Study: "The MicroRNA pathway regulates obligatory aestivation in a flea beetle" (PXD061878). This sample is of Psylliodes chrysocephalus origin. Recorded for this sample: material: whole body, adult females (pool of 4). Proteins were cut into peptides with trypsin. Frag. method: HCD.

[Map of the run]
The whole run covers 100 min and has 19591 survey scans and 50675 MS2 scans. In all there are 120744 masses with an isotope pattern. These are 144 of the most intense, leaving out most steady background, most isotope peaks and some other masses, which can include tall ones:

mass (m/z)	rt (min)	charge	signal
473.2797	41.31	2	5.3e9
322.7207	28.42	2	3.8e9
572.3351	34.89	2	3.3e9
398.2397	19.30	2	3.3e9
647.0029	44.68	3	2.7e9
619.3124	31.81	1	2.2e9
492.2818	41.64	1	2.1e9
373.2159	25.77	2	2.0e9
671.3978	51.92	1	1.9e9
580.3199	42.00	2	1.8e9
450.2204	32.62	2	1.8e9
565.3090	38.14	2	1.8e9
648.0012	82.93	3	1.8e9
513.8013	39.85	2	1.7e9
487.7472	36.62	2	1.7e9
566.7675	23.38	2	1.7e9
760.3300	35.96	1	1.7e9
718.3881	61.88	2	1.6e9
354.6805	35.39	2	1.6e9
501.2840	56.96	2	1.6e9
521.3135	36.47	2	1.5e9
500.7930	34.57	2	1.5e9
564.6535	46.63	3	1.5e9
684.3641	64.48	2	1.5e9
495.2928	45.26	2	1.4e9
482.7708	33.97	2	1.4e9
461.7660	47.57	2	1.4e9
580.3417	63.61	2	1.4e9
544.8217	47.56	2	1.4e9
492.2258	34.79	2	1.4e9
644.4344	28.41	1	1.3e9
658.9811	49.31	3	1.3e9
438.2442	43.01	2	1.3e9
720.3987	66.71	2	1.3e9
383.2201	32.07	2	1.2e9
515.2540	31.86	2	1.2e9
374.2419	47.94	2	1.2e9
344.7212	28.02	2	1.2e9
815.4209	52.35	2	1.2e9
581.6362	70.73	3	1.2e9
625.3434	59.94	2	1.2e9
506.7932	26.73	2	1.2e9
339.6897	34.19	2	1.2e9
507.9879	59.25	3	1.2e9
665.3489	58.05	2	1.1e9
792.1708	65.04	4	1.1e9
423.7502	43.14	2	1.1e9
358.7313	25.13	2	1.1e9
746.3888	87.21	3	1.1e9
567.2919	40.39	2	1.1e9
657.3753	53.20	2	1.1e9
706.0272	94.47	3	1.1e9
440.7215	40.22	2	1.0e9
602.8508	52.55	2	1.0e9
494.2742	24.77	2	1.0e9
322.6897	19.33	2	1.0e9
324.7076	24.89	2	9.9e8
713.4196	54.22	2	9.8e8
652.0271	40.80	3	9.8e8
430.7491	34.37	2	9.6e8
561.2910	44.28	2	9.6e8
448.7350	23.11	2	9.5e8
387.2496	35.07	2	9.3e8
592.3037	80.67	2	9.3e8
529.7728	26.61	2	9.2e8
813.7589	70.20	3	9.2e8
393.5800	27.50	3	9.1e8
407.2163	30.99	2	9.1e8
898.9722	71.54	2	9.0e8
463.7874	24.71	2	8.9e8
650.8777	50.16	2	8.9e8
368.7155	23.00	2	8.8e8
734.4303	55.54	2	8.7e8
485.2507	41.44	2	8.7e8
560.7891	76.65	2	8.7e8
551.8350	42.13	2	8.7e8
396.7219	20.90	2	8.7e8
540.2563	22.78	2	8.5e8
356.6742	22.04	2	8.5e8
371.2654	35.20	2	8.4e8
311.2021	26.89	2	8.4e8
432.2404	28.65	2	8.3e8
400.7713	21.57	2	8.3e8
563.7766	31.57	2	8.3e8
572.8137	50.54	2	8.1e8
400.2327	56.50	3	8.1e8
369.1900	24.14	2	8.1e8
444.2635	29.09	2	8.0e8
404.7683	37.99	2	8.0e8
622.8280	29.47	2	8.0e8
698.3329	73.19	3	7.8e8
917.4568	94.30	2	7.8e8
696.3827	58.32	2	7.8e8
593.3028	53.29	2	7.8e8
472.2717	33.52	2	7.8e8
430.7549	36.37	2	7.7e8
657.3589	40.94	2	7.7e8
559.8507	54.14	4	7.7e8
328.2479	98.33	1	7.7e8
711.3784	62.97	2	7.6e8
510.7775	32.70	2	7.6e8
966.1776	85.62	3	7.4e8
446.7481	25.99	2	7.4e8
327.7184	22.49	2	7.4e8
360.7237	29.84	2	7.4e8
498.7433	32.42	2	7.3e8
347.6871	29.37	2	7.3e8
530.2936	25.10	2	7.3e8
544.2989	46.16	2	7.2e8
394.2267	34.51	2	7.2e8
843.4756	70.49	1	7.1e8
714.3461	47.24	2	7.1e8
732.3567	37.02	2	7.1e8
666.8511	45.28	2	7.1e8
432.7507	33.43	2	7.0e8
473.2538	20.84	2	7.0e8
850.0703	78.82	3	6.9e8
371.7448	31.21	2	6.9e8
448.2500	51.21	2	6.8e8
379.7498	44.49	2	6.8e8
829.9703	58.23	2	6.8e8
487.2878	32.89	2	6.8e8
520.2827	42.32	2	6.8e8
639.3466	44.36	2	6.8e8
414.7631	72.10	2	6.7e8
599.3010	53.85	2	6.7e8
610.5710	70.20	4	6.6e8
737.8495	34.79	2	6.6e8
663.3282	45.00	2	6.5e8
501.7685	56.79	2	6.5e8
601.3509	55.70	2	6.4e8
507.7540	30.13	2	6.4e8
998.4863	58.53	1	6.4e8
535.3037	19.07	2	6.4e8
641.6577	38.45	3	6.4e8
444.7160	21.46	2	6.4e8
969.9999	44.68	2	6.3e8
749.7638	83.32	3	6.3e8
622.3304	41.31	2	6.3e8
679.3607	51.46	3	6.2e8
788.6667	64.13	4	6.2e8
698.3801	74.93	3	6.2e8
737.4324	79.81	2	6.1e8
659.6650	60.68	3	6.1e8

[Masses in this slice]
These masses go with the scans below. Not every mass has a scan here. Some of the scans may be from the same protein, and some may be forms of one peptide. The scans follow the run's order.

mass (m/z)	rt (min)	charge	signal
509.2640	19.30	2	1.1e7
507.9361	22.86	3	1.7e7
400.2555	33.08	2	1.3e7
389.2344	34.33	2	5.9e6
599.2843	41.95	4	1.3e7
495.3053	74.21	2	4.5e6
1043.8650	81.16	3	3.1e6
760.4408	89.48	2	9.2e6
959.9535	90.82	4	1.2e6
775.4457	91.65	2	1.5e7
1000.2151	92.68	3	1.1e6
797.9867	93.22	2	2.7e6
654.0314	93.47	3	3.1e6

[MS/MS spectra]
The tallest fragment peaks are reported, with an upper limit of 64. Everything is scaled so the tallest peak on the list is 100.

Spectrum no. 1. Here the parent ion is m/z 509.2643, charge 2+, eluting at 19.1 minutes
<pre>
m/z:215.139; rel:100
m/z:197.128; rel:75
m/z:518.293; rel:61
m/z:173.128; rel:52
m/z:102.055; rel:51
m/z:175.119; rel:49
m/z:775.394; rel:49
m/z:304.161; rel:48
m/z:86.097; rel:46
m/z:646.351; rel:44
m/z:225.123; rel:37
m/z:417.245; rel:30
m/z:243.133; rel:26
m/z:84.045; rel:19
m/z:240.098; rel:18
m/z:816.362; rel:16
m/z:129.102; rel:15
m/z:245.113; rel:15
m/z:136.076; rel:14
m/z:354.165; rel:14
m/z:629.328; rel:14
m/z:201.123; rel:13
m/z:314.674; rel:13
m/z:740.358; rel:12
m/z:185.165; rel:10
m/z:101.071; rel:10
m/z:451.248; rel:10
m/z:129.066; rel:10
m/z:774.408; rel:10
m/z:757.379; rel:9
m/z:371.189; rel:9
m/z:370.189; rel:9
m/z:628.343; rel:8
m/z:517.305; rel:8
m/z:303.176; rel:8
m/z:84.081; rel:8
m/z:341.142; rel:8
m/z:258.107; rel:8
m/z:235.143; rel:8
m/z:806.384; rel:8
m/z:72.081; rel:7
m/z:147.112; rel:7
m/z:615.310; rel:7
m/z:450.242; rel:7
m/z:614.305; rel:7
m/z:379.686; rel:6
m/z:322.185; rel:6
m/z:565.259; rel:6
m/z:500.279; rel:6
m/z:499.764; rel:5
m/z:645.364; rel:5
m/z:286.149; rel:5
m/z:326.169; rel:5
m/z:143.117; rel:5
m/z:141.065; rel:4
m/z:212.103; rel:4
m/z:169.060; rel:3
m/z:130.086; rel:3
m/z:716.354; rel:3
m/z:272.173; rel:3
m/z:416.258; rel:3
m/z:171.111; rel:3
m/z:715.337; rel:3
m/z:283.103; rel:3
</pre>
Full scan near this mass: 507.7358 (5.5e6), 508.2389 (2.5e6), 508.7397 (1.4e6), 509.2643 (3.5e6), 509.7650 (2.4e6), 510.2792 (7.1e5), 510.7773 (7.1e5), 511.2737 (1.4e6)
Identified fragments: 84.045 -> immonium E-H2O, 84.081 -> immonium K-NH3, 86.097 -> immonium L/I, 101.071 -> immonium Q, 102.055 -> a1, 129.102 -> y1-H2O, 130.086 -> y1-NH3, 147.112 -> y1, 215.139 -> a2, 225.123 -> b2-H2O, 240.098 -> int. EQ-H2O, 243.133 -> b2, 258.107 -> int. EQ, 354.165 -> b3-H2O, 379.686 -> y6-NH3²⁺, 500.279 -> y4-H2O, 518.293 -> y4, 628.343 -> y5-H2O, 629.328 -> y5-NH3, 646.351 -> y5, 757.379 -> y6-H2O, 775.394 -> y6
Rank 1: EIEQKNEK - very likely

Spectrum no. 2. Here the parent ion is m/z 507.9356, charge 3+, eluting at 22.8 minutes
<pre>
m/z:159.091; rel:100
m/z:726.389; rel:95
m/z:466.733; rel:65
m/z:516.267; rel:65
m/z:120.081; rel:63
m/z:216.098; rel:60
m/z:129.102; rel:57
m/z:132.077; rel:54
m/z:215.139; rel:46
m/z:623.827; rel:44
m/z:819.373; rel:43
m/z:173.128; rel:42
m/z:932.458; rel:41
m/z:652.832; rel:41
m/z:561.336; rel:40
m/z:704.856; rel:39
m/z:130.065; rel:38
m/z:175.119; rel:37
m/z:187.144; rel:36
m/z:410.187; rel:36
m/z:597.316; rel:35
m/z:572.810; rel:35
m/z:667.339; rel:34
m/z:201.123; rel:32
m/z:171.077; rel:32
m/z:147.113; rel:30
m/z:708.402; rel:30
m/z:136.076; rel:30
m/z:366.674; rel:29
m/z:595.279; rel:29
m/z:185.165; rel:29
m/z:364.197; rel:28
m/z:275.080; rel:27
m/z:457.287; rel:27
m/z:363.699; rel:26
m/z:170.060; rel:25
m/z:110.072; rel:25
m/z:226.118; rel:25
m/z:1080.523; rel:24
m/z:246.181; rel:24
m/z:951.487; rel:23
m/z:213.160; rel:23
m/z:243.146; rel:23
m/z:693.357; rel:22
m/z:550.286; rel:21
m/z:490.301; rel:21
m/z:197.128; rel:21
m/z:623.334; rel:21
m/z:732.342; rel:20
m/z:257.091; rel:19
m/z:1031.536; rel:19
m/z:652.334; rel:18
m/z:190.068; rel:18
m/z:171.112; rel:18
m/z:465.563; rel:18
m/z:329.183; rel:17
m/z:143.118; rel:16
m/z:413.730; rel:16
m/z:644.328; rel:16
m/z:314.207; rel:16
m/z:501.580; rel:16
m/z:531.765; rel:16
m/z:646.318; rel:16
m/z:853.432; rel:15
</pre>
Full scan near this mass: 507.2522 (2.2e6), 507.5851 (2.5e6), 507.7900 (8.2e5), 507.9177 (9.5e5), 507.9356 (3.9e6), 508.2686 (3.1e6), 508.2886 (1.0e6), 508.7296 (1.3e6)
Identified fragments: no ion series assigned
Rank 1: no confident match

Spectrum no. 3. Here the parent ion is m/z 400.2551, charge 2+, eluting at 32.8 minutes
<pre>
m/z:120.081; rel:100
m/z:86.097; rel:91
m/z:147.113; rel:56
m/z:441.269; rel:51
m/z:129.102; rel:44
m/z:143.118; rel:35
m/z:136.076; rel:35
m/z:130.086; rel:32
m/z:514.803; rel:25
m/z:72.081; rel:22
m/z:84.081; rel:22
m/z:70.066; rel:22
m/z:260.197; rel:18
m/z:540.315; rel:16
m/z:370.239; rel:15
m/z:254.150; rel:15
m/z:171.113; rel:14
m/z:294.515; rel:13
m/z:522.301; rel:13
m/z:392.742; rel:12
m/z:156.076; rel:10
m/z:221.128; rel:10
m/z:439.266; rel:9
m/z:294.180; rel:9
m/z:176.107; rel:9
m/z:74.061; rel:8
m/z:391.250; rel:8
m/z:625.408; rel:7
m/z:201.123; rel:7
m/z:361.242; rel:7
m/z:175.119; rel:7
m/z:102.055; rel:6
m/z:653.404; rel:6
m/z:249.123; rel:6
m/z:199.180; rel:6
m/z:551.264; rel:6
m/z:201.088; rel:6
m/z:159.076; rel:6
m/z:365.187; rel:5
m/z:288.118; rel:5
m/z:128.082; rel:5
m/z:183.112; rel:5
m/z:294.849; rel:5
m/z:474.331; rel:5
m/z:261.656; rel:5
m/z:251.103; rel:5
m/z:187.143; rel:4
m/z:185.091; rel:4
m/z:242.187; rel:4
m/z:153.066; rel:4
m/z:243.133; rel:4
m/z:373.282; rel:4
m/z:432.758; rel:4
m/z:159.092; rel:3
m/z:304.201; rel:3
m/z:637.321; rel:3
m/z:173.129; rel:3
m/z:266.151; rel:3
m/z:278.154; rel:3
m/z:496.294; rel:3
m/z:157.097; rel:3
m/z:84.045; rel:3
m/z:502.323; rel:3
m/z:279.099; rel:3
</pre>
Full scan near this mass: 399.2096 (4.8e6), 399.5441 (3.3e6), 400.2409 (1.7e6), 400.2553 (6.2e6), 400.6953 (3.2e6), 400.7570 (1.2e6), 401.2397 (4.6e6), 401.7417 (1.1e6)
Identified fragments: no ion series assigned
Rank 1: none found

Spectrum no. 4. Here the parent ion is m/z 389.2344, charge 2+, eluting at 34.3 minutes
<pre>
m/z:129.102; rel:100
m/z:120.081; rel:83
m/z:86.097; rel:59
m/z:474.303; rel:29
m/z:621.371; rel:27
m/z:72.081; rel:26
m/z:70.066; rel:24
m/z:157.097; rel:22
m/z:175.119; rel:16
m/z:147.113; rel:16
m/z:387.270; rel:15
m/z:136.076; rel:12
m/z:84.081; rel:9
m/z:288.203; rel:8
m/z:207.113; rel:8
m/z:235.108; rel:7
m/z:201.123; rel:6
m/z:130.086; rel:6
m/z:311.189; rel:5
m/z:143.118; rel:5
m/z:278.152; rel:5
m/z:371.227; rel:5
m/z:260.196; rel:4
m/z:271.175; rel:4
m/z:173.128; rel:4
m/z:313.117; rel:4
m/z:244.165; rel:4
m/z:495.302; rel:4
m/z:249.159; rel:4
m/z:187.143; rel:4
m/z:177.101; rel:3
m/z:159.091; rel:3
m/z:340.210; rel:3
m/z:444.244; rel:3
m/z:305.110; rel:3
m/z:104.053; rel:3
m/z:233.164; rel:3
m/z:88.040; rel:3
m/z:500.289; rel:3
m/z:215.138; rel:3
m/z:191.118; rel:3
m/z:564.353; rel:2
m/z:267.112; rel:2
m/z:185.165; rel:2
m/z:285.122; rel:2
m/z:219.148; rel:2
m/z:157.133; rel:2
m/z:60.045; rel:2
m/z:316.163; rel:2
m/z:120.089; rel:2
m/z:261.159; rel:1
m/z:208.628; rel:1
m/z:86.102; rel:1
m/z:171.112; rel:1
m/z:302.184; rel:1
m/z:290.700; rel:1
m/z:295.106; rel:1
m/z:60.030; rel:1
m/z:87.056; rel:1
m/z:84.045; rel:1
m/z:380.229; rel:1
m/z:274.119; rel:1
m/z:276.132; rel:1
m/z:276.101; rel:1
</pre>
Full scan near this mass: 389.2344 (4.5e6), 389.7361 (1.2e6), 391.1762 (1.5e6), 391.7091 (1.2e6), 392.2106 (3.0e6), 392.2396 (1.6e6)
Identified fragments: 60.045 -> immonium S, 72.081 -> immonium V, 86.097 -> immonium L/I, 120.081 -> immonium F, 129.102 -> a2, 157.097 -> b2, 175.119 -> y1, 207.113 -> int. FS-CO, 235.108 -> int. FS, 271.175 -> y2-NH3, 288.203 -> y2, 302.184 -> y5-H2O²⁺, 311.189 -> y5²⁺, 380.229 -> prec-H2O²⁺, 387.270 -> y3, 474.303 -> y4, 621.371 -> y5
Rank 1: GVFSVIR - near certain

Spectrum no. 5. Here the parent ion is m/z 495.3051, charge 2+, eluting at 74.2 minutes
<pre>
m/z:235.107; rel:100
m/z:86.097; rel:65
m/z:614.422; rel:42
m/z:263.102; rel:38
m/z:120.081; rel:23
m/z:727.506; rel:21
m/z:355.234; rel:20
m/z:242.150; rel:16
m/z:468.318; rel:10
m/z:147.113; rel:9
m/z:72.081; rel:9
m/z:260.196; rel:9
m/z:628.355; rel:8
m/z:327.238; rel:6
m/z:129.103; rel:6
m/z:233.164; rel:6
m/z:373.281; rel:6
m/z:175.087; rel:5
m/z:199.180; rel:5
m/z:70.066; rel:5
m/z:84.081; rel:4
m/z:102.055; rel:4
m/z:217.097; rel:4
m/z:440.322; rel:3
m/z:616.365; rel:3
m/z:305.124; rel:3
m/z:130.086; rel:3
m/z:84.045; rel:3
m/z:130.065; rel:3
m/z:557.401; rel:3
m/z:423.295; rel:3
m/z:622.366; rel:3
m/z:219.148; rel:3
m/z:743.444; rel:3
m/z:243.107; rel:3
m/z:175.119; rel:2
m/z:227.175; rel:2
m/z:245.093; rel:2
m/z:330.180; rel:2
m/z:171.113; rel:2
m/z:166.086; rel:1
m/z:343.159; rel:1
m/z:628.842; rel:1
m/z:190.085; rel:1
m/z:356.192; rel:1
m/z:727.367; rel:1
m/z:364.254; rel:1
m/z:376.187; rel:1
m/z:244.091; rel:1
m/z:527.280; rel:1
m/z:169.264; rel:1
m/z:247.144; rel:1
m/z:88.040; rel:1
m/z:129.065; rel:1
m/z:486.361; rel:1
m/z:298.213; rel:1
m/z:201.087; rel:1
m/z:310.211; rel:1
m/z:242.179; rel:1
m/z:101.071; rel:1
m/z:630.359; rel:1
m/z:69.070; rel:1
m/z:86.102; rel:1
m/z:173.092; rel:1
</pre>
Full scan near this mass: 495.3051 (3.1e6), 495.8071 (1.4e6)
Identified fragments: 84.081 -> immonium K-NH3, 86.097 -> immonium L/I, 88.040 -> a1, 101.071 -> int. GA-CO, 120.081 -> immonium F, 129.065 -> int. GA, 129.103 -> y1-H2O, 130.086 -> y1-NH3, 147.113 -> y1, 171.113 -> int. IG, 199.180 -> int. LL-CO, 227.175 -> int. LL, 235.107 -> a2, 242.150 -> int. IGA, 245.093 -> b2-H2O, 260.196 -> y2, 263.102 -> b2, 298.213 -> int. ALL, 355.234 -> int. IGAL, 364.254 -> y7²⁺, 373.281 -> y3, 376.187 -> b3, 486.361 -> y4, 557.401 -> y5, 614.422 -> y6, 727.506 -> y7
Rank 1: DFIGALLIK - near certain

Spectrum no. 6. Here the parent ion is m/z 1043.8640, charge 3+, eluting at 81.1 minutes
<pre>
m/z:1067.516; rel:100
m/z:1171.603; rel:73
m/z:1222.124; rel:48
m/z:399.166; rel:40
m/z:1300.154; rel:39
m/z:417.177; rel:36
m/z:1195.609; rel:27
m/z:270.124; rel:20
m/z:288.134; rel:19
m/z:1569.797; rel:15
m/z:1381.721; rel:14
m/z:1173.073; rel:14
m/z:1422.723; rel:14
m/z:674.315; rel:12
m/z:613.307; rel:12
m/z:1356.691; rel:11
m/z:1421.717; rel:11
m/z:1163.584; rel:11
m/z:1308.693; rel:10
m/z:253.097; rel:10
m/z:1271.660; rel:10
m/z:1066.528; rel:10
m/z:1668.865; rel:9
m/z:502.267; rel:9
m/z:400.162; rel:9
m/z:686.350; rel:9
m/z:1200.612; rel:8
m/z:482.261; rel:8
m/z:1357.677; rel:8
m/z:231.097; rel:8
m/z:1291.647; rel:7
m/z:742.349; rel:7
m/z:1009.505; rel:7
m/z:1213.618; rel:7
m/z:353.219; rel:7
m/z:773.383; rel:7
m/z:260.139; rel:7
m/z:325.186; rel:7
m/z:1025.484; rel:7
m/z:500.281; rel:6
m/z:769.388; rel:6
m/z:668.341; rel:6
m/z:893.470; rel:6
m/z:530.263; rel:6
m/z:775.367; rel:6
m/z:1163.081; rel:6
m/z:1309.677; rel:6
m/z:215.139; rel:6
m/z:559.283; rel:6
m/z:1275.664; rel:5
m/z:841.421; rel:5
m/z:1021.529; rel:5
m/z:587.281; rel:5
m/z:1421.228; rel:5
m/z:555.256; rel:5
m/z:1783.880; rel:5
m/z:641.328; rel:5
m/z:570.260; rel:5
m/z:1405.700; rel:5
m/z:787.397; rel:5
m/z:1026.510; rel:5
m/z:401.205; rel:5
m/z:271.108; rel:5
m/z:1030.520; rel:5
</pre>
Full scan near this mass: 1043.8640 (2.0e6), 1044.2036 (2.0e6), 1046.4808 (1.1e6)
Identified fragments: 231.097 -> int. TE, 260.139 -> a2, 270.124 -> b2-H2O, 288.134 -> b2, 325.186 -> int. PLN, 399.166 -> b3-H2O, 401.205 -> int. TEIG, 417.177 -> b3, 502.267 -> a4, 530.263 -> b4, 559.283 -> a5, 587.281 -> b5, 613.307 -> y4, 668.341 -> b6-H2O, 674.315 -> int. PLNSFD, 686.350 -> b6, 742.349 -> y5, 769.388 -> b7-H2O, 787.397 -> b7, 841.421 -> y6, 1009.505 -> y16²⁺, 1066.528 -> y17²⁺, 1067.516 -> y8, 1163.081 -> y19-NH3²⁺, 1163.584 -> y19-NH3²⁺ iso1, 1171.603 -> y19²⁺, 1195.609 -> y9, 1213.618 -> y20-NH3²⁺, 1222.124 -> y20²⁺, 1271.660 -> y21²⁺, 1291.647 -> y10-NH3, 1300.154 -> y22²⁺, 1308.693 -> y10, 1356.691 -> y23²⁺, 1405.700 -> y11-NH3, 1421.228 -> y24²⁺, 1422.723 -> y11, 1569.797 -> y12, 1668.865 -> y13, 1783.880 -> y14
Rank 1: WTEIGVTPLNSFDVFNLKPEVEYQFR isolated at M+1 - near certain

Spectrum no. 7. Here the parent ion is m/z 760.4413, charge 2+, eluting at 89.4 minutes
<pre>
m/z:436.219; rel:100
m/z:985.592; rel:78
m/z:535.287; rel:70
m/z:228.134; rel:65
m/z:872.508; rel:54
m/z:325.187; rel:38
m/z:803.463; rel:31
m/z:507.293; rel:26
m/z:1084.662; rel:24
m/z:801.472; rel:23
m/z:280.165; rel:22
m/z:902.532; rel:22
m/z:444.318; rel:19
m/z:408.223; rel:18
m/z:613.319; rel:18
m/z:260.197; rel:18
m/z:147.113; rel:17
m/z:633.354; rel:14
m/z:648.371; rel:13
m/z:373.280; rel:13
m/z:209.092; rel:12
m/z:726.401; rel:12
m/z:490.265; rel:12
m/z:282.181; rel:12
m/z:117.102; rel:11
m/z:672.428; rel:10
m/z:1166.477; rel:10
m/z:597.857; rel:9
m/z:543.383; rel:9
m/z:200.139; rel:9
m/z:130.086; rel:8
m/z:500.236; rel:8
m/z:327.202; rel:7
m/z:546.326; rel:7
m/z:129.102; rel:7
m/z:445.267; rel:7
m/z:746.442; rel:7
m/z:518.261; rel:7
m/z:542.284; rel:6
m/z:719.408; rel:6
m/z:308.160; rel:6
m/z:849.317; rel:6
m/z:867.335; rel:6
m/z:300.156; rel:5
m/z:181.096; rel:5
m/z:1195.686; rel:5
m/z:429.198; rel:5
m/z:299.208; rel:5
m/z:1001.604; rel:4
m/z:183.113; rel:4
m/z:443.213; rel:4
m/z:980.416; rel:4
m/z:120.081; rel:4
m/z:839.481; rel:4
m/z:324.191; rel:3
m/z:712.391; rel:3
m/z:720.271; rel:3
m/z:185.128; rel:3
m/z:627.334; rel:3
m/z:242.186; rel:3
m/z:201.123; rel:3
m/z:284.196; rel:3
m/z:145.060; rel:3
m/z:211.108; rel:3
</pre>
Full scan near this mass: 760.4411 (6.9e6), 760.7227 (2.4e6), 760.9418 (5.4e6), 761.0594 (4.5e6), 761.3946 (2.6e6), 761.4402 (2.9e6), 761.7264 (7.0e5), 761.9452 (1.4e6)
Identified fragments: 129.102 -> y1-H2O, 130.086 -> y1-NH3, 147.113 -> y1, 181.096 -> a2, 185.128 -> int. LA, 200.139 -> int. VQ-CO, 209.092 -> b2, 228.134 -> int. VQ, 242.186 -> y2-H2O, 260.197 -> y2, 280.165 -> a3, 284.196 -> int. VLA, 300.156 -> int. EVA, 308.160 -> b3, 325.187 -> int. PVQ, 327.202 -> int. VQV, 373.280 -> y3, 408.223 -> a4, 429.198 -> int. AEEV, 436.219 -> b4, 443.213 -> int. LAEE, 444.318 -> y4, 507.293 -> a5, 518.261 -> b5-NH3, 535.287 -> b5, 543.383 -> y5, 597.857 -> y11-H2O²⁺, 648.371 -> b6, 672.428 -> y6, 719.408 -> b7, 801.472 -> y7, 872.508 -> y8, 985.592 -> y9, 1084.662 -> y10, 1195.686 -> y11-NH3
Rank 1: (-17.03)-QPVQVLAEEVALLK - near certain

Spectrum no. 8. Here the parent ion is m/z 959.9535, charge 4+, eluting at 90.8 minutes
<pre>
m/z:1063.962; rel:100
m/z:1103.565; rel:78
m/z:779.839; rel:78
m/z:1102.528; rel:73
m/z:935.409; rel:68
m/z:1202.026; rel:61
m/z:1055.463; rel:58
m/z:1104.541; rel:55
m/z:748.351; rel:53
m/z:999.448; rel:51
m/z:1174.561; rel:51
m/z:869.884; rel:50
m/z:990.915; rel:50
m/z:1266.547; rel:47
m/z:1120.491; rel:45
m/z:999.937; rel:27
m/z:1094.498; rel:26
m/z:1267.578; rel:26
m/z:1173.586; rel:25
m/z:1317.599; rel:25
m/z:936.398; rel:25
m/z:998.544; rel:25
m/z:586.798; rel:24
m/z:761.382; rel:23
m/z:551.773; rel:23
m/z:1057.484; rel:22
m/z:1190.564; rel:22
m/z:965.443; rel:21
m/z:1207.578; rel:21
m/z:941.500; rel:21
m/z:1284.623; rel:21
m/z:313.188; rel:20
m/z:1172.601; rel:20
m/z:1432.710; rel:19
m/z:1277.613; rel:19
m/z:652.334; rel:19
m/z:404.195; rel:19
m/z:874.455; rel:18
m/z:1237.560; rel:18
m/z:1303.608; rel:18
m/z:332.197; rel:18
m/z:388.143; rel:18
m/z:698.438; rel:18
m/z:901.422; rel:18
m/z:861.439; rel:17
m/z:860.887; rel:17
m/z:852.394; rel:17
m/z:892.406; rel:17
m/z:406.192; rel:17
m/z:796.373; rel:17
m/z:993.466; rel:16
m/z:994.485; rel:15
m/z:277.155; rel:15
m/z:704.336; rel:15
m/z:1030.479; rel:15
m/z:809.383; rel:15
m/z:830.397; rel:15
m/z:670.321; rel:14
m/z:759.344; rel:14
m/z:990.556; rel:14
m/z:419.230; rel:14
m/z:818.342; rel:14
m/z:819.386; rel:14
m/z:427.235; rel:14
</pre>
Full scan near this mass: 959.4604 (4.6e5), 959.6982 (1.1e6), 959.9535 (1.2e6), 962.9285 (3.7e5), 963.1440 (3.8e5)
Identified fragments: 332.197 -> b3, 419.230 -> b4, 704.336 -> y12²⁺, 761.382 -> b7, 796.373 -> y14-H2O²⁺, 860.887 -> y15-H2O²⁺, 869.884 -> y15²⁺, 874.455 -> b8, 935.409 -> y16²⁺, 990.915 -> y17-NH3²⁺, 999.448 -> y17²⁺, 1055.463 -> y18-NH3²⁺, 1063.962 -> y18²⁺, 1120.491 -> y19²⁺, 1172.601 -> b11-H2O, 1173.586 -> b11-NH3, 1202.026 -> y20²⁺, 1237.560 -> y10, 1266.547 -> y21²⁺, 1432.710 -> b13
Rank 1: IFASLNDLSQTLEYIEQMEDSGLEDMKDETLEK isolated at M+2 - very likely

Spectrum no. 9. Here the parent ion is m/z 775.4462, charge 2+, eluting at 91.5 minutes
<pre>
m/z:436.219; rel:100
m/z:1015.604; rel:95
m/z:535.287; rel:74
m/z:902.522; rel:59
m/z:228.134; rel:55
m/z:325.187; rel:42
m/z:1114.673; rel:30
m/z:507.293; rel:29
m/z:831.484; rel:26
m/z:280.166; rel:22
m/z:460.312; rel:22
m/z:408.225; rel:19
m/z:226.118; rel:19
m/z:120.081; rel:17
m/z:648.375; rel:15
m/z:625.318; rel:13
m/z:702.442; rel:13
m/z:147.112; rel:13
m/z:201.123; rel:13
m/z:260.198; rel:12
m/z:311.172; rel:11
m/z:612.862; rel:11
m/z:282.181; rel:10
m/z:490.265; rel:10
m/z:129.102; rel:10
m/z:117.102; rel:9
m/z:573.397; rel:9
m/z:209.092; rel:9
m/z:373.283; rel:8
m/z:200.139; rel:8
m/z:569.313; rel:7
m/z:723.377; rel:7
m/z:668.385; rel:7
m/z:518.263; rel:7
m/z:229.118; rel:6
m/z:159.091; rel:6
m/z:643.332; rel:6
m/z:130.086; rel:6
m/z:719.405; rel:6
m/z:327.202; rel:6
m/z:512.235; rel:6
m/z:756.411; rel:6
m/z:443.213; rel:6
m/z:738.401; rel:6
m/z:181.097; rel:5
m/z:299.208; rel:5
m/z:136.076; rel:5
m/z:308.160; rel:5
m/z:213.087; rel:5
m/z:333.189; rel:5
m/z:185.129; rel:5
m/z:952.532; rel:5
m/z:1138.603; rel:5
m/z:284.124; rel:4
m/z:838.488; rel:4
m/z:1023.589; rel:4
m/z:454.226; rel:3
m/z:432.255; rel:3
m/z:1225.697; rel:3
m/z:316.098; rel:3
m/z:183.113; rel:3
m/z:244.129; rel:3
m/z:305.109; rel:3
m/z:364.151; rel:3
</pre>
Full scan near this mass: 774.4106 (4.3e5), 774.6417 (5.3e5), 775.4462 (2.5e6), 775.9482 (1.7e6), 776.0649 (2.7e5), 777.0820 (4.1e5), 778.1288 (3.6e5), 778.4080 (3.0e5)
Identified fragments: 129.102 -> y1-H2O, 130.086 -> y1-NH3, 147.112 -> y1, 181.097 -> a2, 183.113 -> int. IS-H2O, 185.129 -> int. LA, 200.139 -> int. VQ-CO, 201.123 -> int. IS, 209.092 -> b2, 228.134 -> int. VQ, 260.198 -> y2, 280.166 -> a3, 308.160 -> b3, 325.187 -> int. PVQ, 327.202 -> int. VQV, 373.283 -> y3, 408.225 -> a4, 436.219 -> b4, 443.213 -> int. LAEE, 460.312 -> y4, 507.293 -> a5, 518.263 -> b5-NH3, 535.287 -> b5, 573.397 -> y5, 612.862 -> y11-H2O²⁺, 648.375 -> b6, 702.442 -> y6, 719.405 -> b7, 831.484 -> y7, 902.522 -> y8, 1015.604 -> y9, 1114.673 -> y10, 1225.697 -> y11-NH3
Rank 1: (-17.03)-QPVQVLAEEISLLK - near certain

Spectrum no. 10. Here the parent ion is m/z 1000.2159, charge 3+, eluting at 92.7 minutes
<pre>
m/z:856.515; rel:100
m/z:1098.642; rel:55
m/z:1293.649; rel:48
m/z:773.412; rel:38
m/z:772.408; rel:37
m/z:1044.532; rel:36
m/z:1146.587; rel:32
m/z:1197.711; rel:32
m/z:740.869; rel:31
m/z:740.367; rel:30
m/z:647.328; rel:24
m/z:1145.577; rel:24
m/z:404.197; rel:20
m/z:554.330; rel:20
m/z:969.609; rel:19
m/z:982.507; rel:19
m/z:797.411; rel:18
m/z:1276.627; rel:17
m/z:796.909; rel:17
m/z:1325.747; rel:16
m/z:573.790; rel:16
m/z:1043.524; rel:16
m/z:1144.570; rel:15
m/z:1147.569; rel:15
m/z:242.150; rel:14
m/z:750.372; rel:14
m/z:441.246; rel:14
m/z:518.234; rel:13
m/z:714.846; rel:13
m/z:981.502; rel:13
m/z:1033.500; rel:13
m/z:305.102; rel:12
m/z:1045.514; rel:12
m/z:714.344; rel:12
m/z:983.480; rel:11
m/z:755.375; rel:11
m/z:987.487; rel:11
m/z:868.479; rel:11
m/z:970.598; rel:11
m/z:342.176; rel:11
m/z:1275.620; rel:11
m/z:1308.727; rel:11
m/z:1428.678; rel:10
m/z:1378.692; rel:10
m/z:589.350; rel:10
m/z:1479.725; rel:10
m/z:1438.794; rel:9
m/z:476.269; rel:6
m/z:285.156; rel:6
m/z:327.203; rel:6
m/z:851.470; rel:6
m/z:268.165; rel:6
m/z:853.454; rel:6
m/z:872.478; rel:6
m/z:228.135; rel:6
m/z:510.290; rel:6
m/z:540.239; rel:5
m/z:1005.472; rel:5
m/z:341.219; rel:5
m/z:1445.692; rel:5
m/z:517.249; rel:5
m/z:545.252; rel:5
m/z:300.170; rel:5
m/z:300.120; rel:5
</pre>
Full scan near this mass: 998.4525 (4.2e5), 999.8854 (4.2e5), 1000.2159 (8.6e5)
Identified fragments: 268.165 -> int. LPG, 327.203 -> b3, 341.219 -> int. LQV, 342.176 -> int. INN, 441.246 -> b4, 476.269 -> y4, 510.290 -> int. PGIIE, 554.330 -> b5, 589.350 -> y5, 851.470 -> b8-NH3, 856.515 -> y8, 868.479 -> b8, 969.609 -> y9, 982.507 -> b9-NH3, 1098.642 -> y10, 1197.711 -> y11, 1308.727 -> y12-NH3, 1428.678 -> b13-NH3, 1445.692 -> b13
Rank 1: VINNINSIMTDTEILQVELPGIIESLK isolated at M+2 - very likely

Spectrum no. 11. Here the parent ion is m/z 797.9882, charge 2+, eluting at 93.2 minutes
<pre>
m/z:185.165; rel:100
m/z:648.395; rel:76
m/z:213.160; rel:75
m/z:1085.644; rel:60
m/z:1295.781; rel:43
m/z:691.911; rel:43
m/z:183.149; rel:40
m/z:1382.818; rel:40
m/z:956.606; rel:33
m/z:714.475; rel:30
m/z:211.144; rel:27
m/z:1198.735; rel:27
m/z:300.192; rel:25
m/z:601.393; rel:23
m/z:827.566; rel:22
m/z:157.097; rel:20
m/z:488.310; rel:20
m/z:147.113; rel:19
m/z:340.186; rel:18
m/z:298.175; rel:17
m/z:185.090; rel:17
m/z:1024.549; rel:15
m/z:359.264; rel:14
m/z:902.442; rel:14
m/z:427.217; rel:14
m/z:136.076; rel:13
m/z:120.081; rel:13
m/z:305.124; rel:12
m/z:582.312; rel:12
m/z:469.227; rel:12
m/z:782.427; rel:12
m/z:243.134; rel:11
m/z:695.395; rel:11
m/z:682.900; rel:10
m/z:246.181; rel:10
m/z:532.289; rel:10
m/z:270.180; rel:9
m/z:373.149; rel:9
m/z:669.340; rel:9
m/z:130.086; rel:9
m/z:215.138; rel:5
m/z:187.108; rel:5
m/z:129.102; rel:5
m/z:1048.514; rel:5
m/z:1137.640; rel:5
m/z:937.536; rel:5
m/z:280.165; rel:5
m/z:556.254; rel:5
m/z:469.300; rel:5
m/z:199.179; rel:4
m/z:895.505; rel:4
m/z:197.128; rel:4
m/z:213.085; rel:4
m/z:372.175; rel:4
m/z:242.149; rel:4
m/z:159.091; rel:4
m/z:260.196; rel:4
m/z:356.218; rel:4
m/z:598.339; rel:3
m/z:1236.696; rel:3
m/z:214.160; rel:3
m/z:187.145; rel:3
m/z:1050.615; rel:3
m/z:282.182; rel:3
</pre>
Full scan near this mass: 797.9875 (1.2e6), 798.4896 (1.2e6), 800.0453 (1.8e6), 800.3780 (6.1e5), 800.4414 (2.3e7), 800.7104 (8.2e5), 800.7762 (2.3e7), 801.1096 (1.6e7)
Identified fragments: 129.102 -> y1-H2O, 130.086 -> y1-NH3, 147.113 -> y1, 157.097 -> int. SP-CO, 183.149 -> int. PL-CO, 185.090 -> int. SP, 185.165 -> a2, 187.108 -> int. VS, 211.144 -> int. PL, 213.160 -> b2, 215.138 -> int. LE-CO, 243.134 -> int. LE, 246.181 -> y2, 280.165 -> int. SPL-H2O, 282.182 -> b3-H2O, 298.175 -> int. SPL, 300.192 -> b3, 340.186 -> int. PLE, 356.218 -> int. ELL, 359.264 -> y3, 372.175 -> int. LEE, 427.217 -> int. SPLE, 469.227 -> int. PLEE, 469.300 -> int. ELLI, 488.310 -> y4, 582.312 -> int. PLEEL, 601.393 -> y5, 648.395 -> y11²⁺, 682.900 -> y12-H2O²⁺, 691.911 -> y12²⁺, 695.395 -> int. PLEELL, 714.475 -> y6, 827.566 -> y7, 956.606 -> y8, 1085.644 -> y9, 1198.735 -> y10, 1236.696 -> b11, 1295.781 -> y11, 1382.818 -> y12
Rank 1: LVSPLEELLIELVK - near certain

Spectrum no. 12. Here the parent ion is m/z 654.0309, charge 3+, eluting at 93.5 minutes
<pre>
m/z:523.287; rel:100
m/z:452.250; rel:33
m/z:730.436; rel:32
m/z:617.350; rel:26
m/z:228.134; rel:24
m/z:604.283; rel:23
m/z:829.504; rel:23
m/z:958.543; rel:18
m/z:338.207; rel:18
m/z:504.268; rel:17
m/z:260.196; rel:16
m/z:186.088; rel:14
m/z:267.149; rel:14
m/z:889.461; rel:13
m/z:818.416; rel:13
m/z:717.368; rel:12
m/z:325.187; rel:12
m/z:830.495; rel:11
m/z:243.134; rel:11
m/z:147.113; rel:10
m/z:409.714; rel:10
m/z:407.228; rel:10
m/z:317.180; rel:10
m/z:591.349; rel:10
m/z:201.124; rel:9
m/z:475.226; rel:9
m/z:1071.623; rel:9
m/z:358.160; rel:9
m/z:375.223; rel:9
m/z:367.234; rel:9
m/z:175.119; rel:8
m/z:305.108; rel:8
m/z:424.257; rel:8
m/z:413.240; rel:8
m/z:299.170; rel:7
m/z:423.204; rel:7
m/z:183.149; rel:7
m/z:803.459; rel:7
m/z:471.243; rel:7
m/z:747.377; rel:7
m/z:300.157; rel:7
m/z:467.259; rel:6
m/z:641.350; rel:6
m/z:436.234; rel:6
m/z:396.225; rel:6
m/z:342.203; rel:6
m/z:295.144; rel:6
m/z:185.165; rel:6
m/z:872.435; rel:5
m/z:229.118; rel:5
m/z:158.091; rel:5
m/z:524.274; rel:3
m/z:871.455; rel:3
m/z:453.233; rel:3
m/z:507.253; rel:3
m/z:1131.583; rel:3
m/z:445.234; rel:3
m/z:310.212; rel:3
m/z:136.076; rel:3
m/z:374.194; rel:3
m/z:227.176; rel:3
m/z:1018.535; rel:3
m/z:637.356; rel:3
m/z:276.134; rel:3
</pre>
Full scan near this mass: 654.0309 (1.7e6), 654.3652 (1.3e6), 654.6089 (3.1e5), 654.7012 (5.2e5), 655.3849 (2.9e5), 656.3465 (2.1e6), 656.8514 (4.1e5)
Identified fragments: 147.113 -> y1, 260.196 -> y2, 267.149 -> a2, 295.144 -> b2, 299.170 -> int. INA, 325.187 -> int. PIN, 342.203 -> int. LEV, 358.160 -> int. LED, 375.223 -> y3, 396.225 -> int. PINA, 413.240 -> int. ALEV, 423.204 -> b3, 467.259 -> int. PINAA, 471.243 -> int. LLED, 504.268 -> y4, 617.350 -> y5, 730.436 -> y6, 747.377 -> b6, 818.416 -> b7, 829.504 -> y7, 871.455 -> b8-H2O, 872.435 -> b8-NH3, 889.461 -> b8, 958.543 -> y8, 1071.623 -> y9, 1131.583 -> b10
Rank 1: FFQPINAALEVLLEDIK - near certain

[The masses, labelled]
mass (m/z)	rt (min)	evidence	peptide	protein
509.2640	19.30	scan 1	EIEQKNEK	Myosin light chain kinase, smooth muscle (A0A9P0G9M1)
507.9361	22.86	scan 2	unlabelled	-
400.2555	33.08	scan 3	unlabelled	-
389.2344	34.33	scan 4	GVFSVIR	Myosin light chain kinase, smooth muscle (A0A9P0G9M1)
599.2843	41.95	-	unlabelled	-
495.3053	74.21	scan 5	DFIGALLIK	Myosin light chain kinase, smooth muscle (A0A9P0G9M1)
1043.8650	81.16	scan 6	WTEIGVTPLNSFDVFNLKPEVEYQFR isolated at M+1	Myosin light chain kinase, smooth muscle (A0A9P0G9M1)
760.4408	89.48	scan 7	(-17.03)-QPVQVLAEEVALLK	Myosin light chain kinase, smooth muscle (A0A9P0G9M1)
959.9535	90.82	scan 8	IFASLNDLSQTLEYIEQMEDSGLEDMKDETLEK isolated at M+2	Myosin light chain kinase, smooth muscle (A0A9P0G9M1)
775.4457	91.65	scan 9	(-17.03)-QPVQVLAEEISLLK	Myosin light chain kinase, smooth muscle (A0A9P0G9M1)
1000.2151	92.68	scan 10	VINNINSIMTDTEILQVELPGIIESLK isolated at M+2	Myosin light chain kinase, smooth muscle (A0A9P0G9M1)
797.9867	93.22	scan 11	LVSPLEELLIELVK	Myosin light chain kinase, smooth muscle (A0A9P0G9M1)
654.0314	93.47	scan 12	FFQPINAALEVLLEDIK	Myosin light chain kinase, smooth muscle (A0A9P0G9M1)

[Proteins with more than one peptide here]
- Scans 1, 4, 5, 6, 7, 8, 9, 10, 11 and 12: 10 peptides of Myosin light chain kinase, smooth muscle (PSYICH_LOCUS3362, A0A9P0G9M1). These scans cover residues 6243-6256, 6609-6622, 7193-7232, 8111-8124, 8276-8302, 8613-8629, 8688-8695, 10286-10311 and 11782-11790 of its 12291 residues.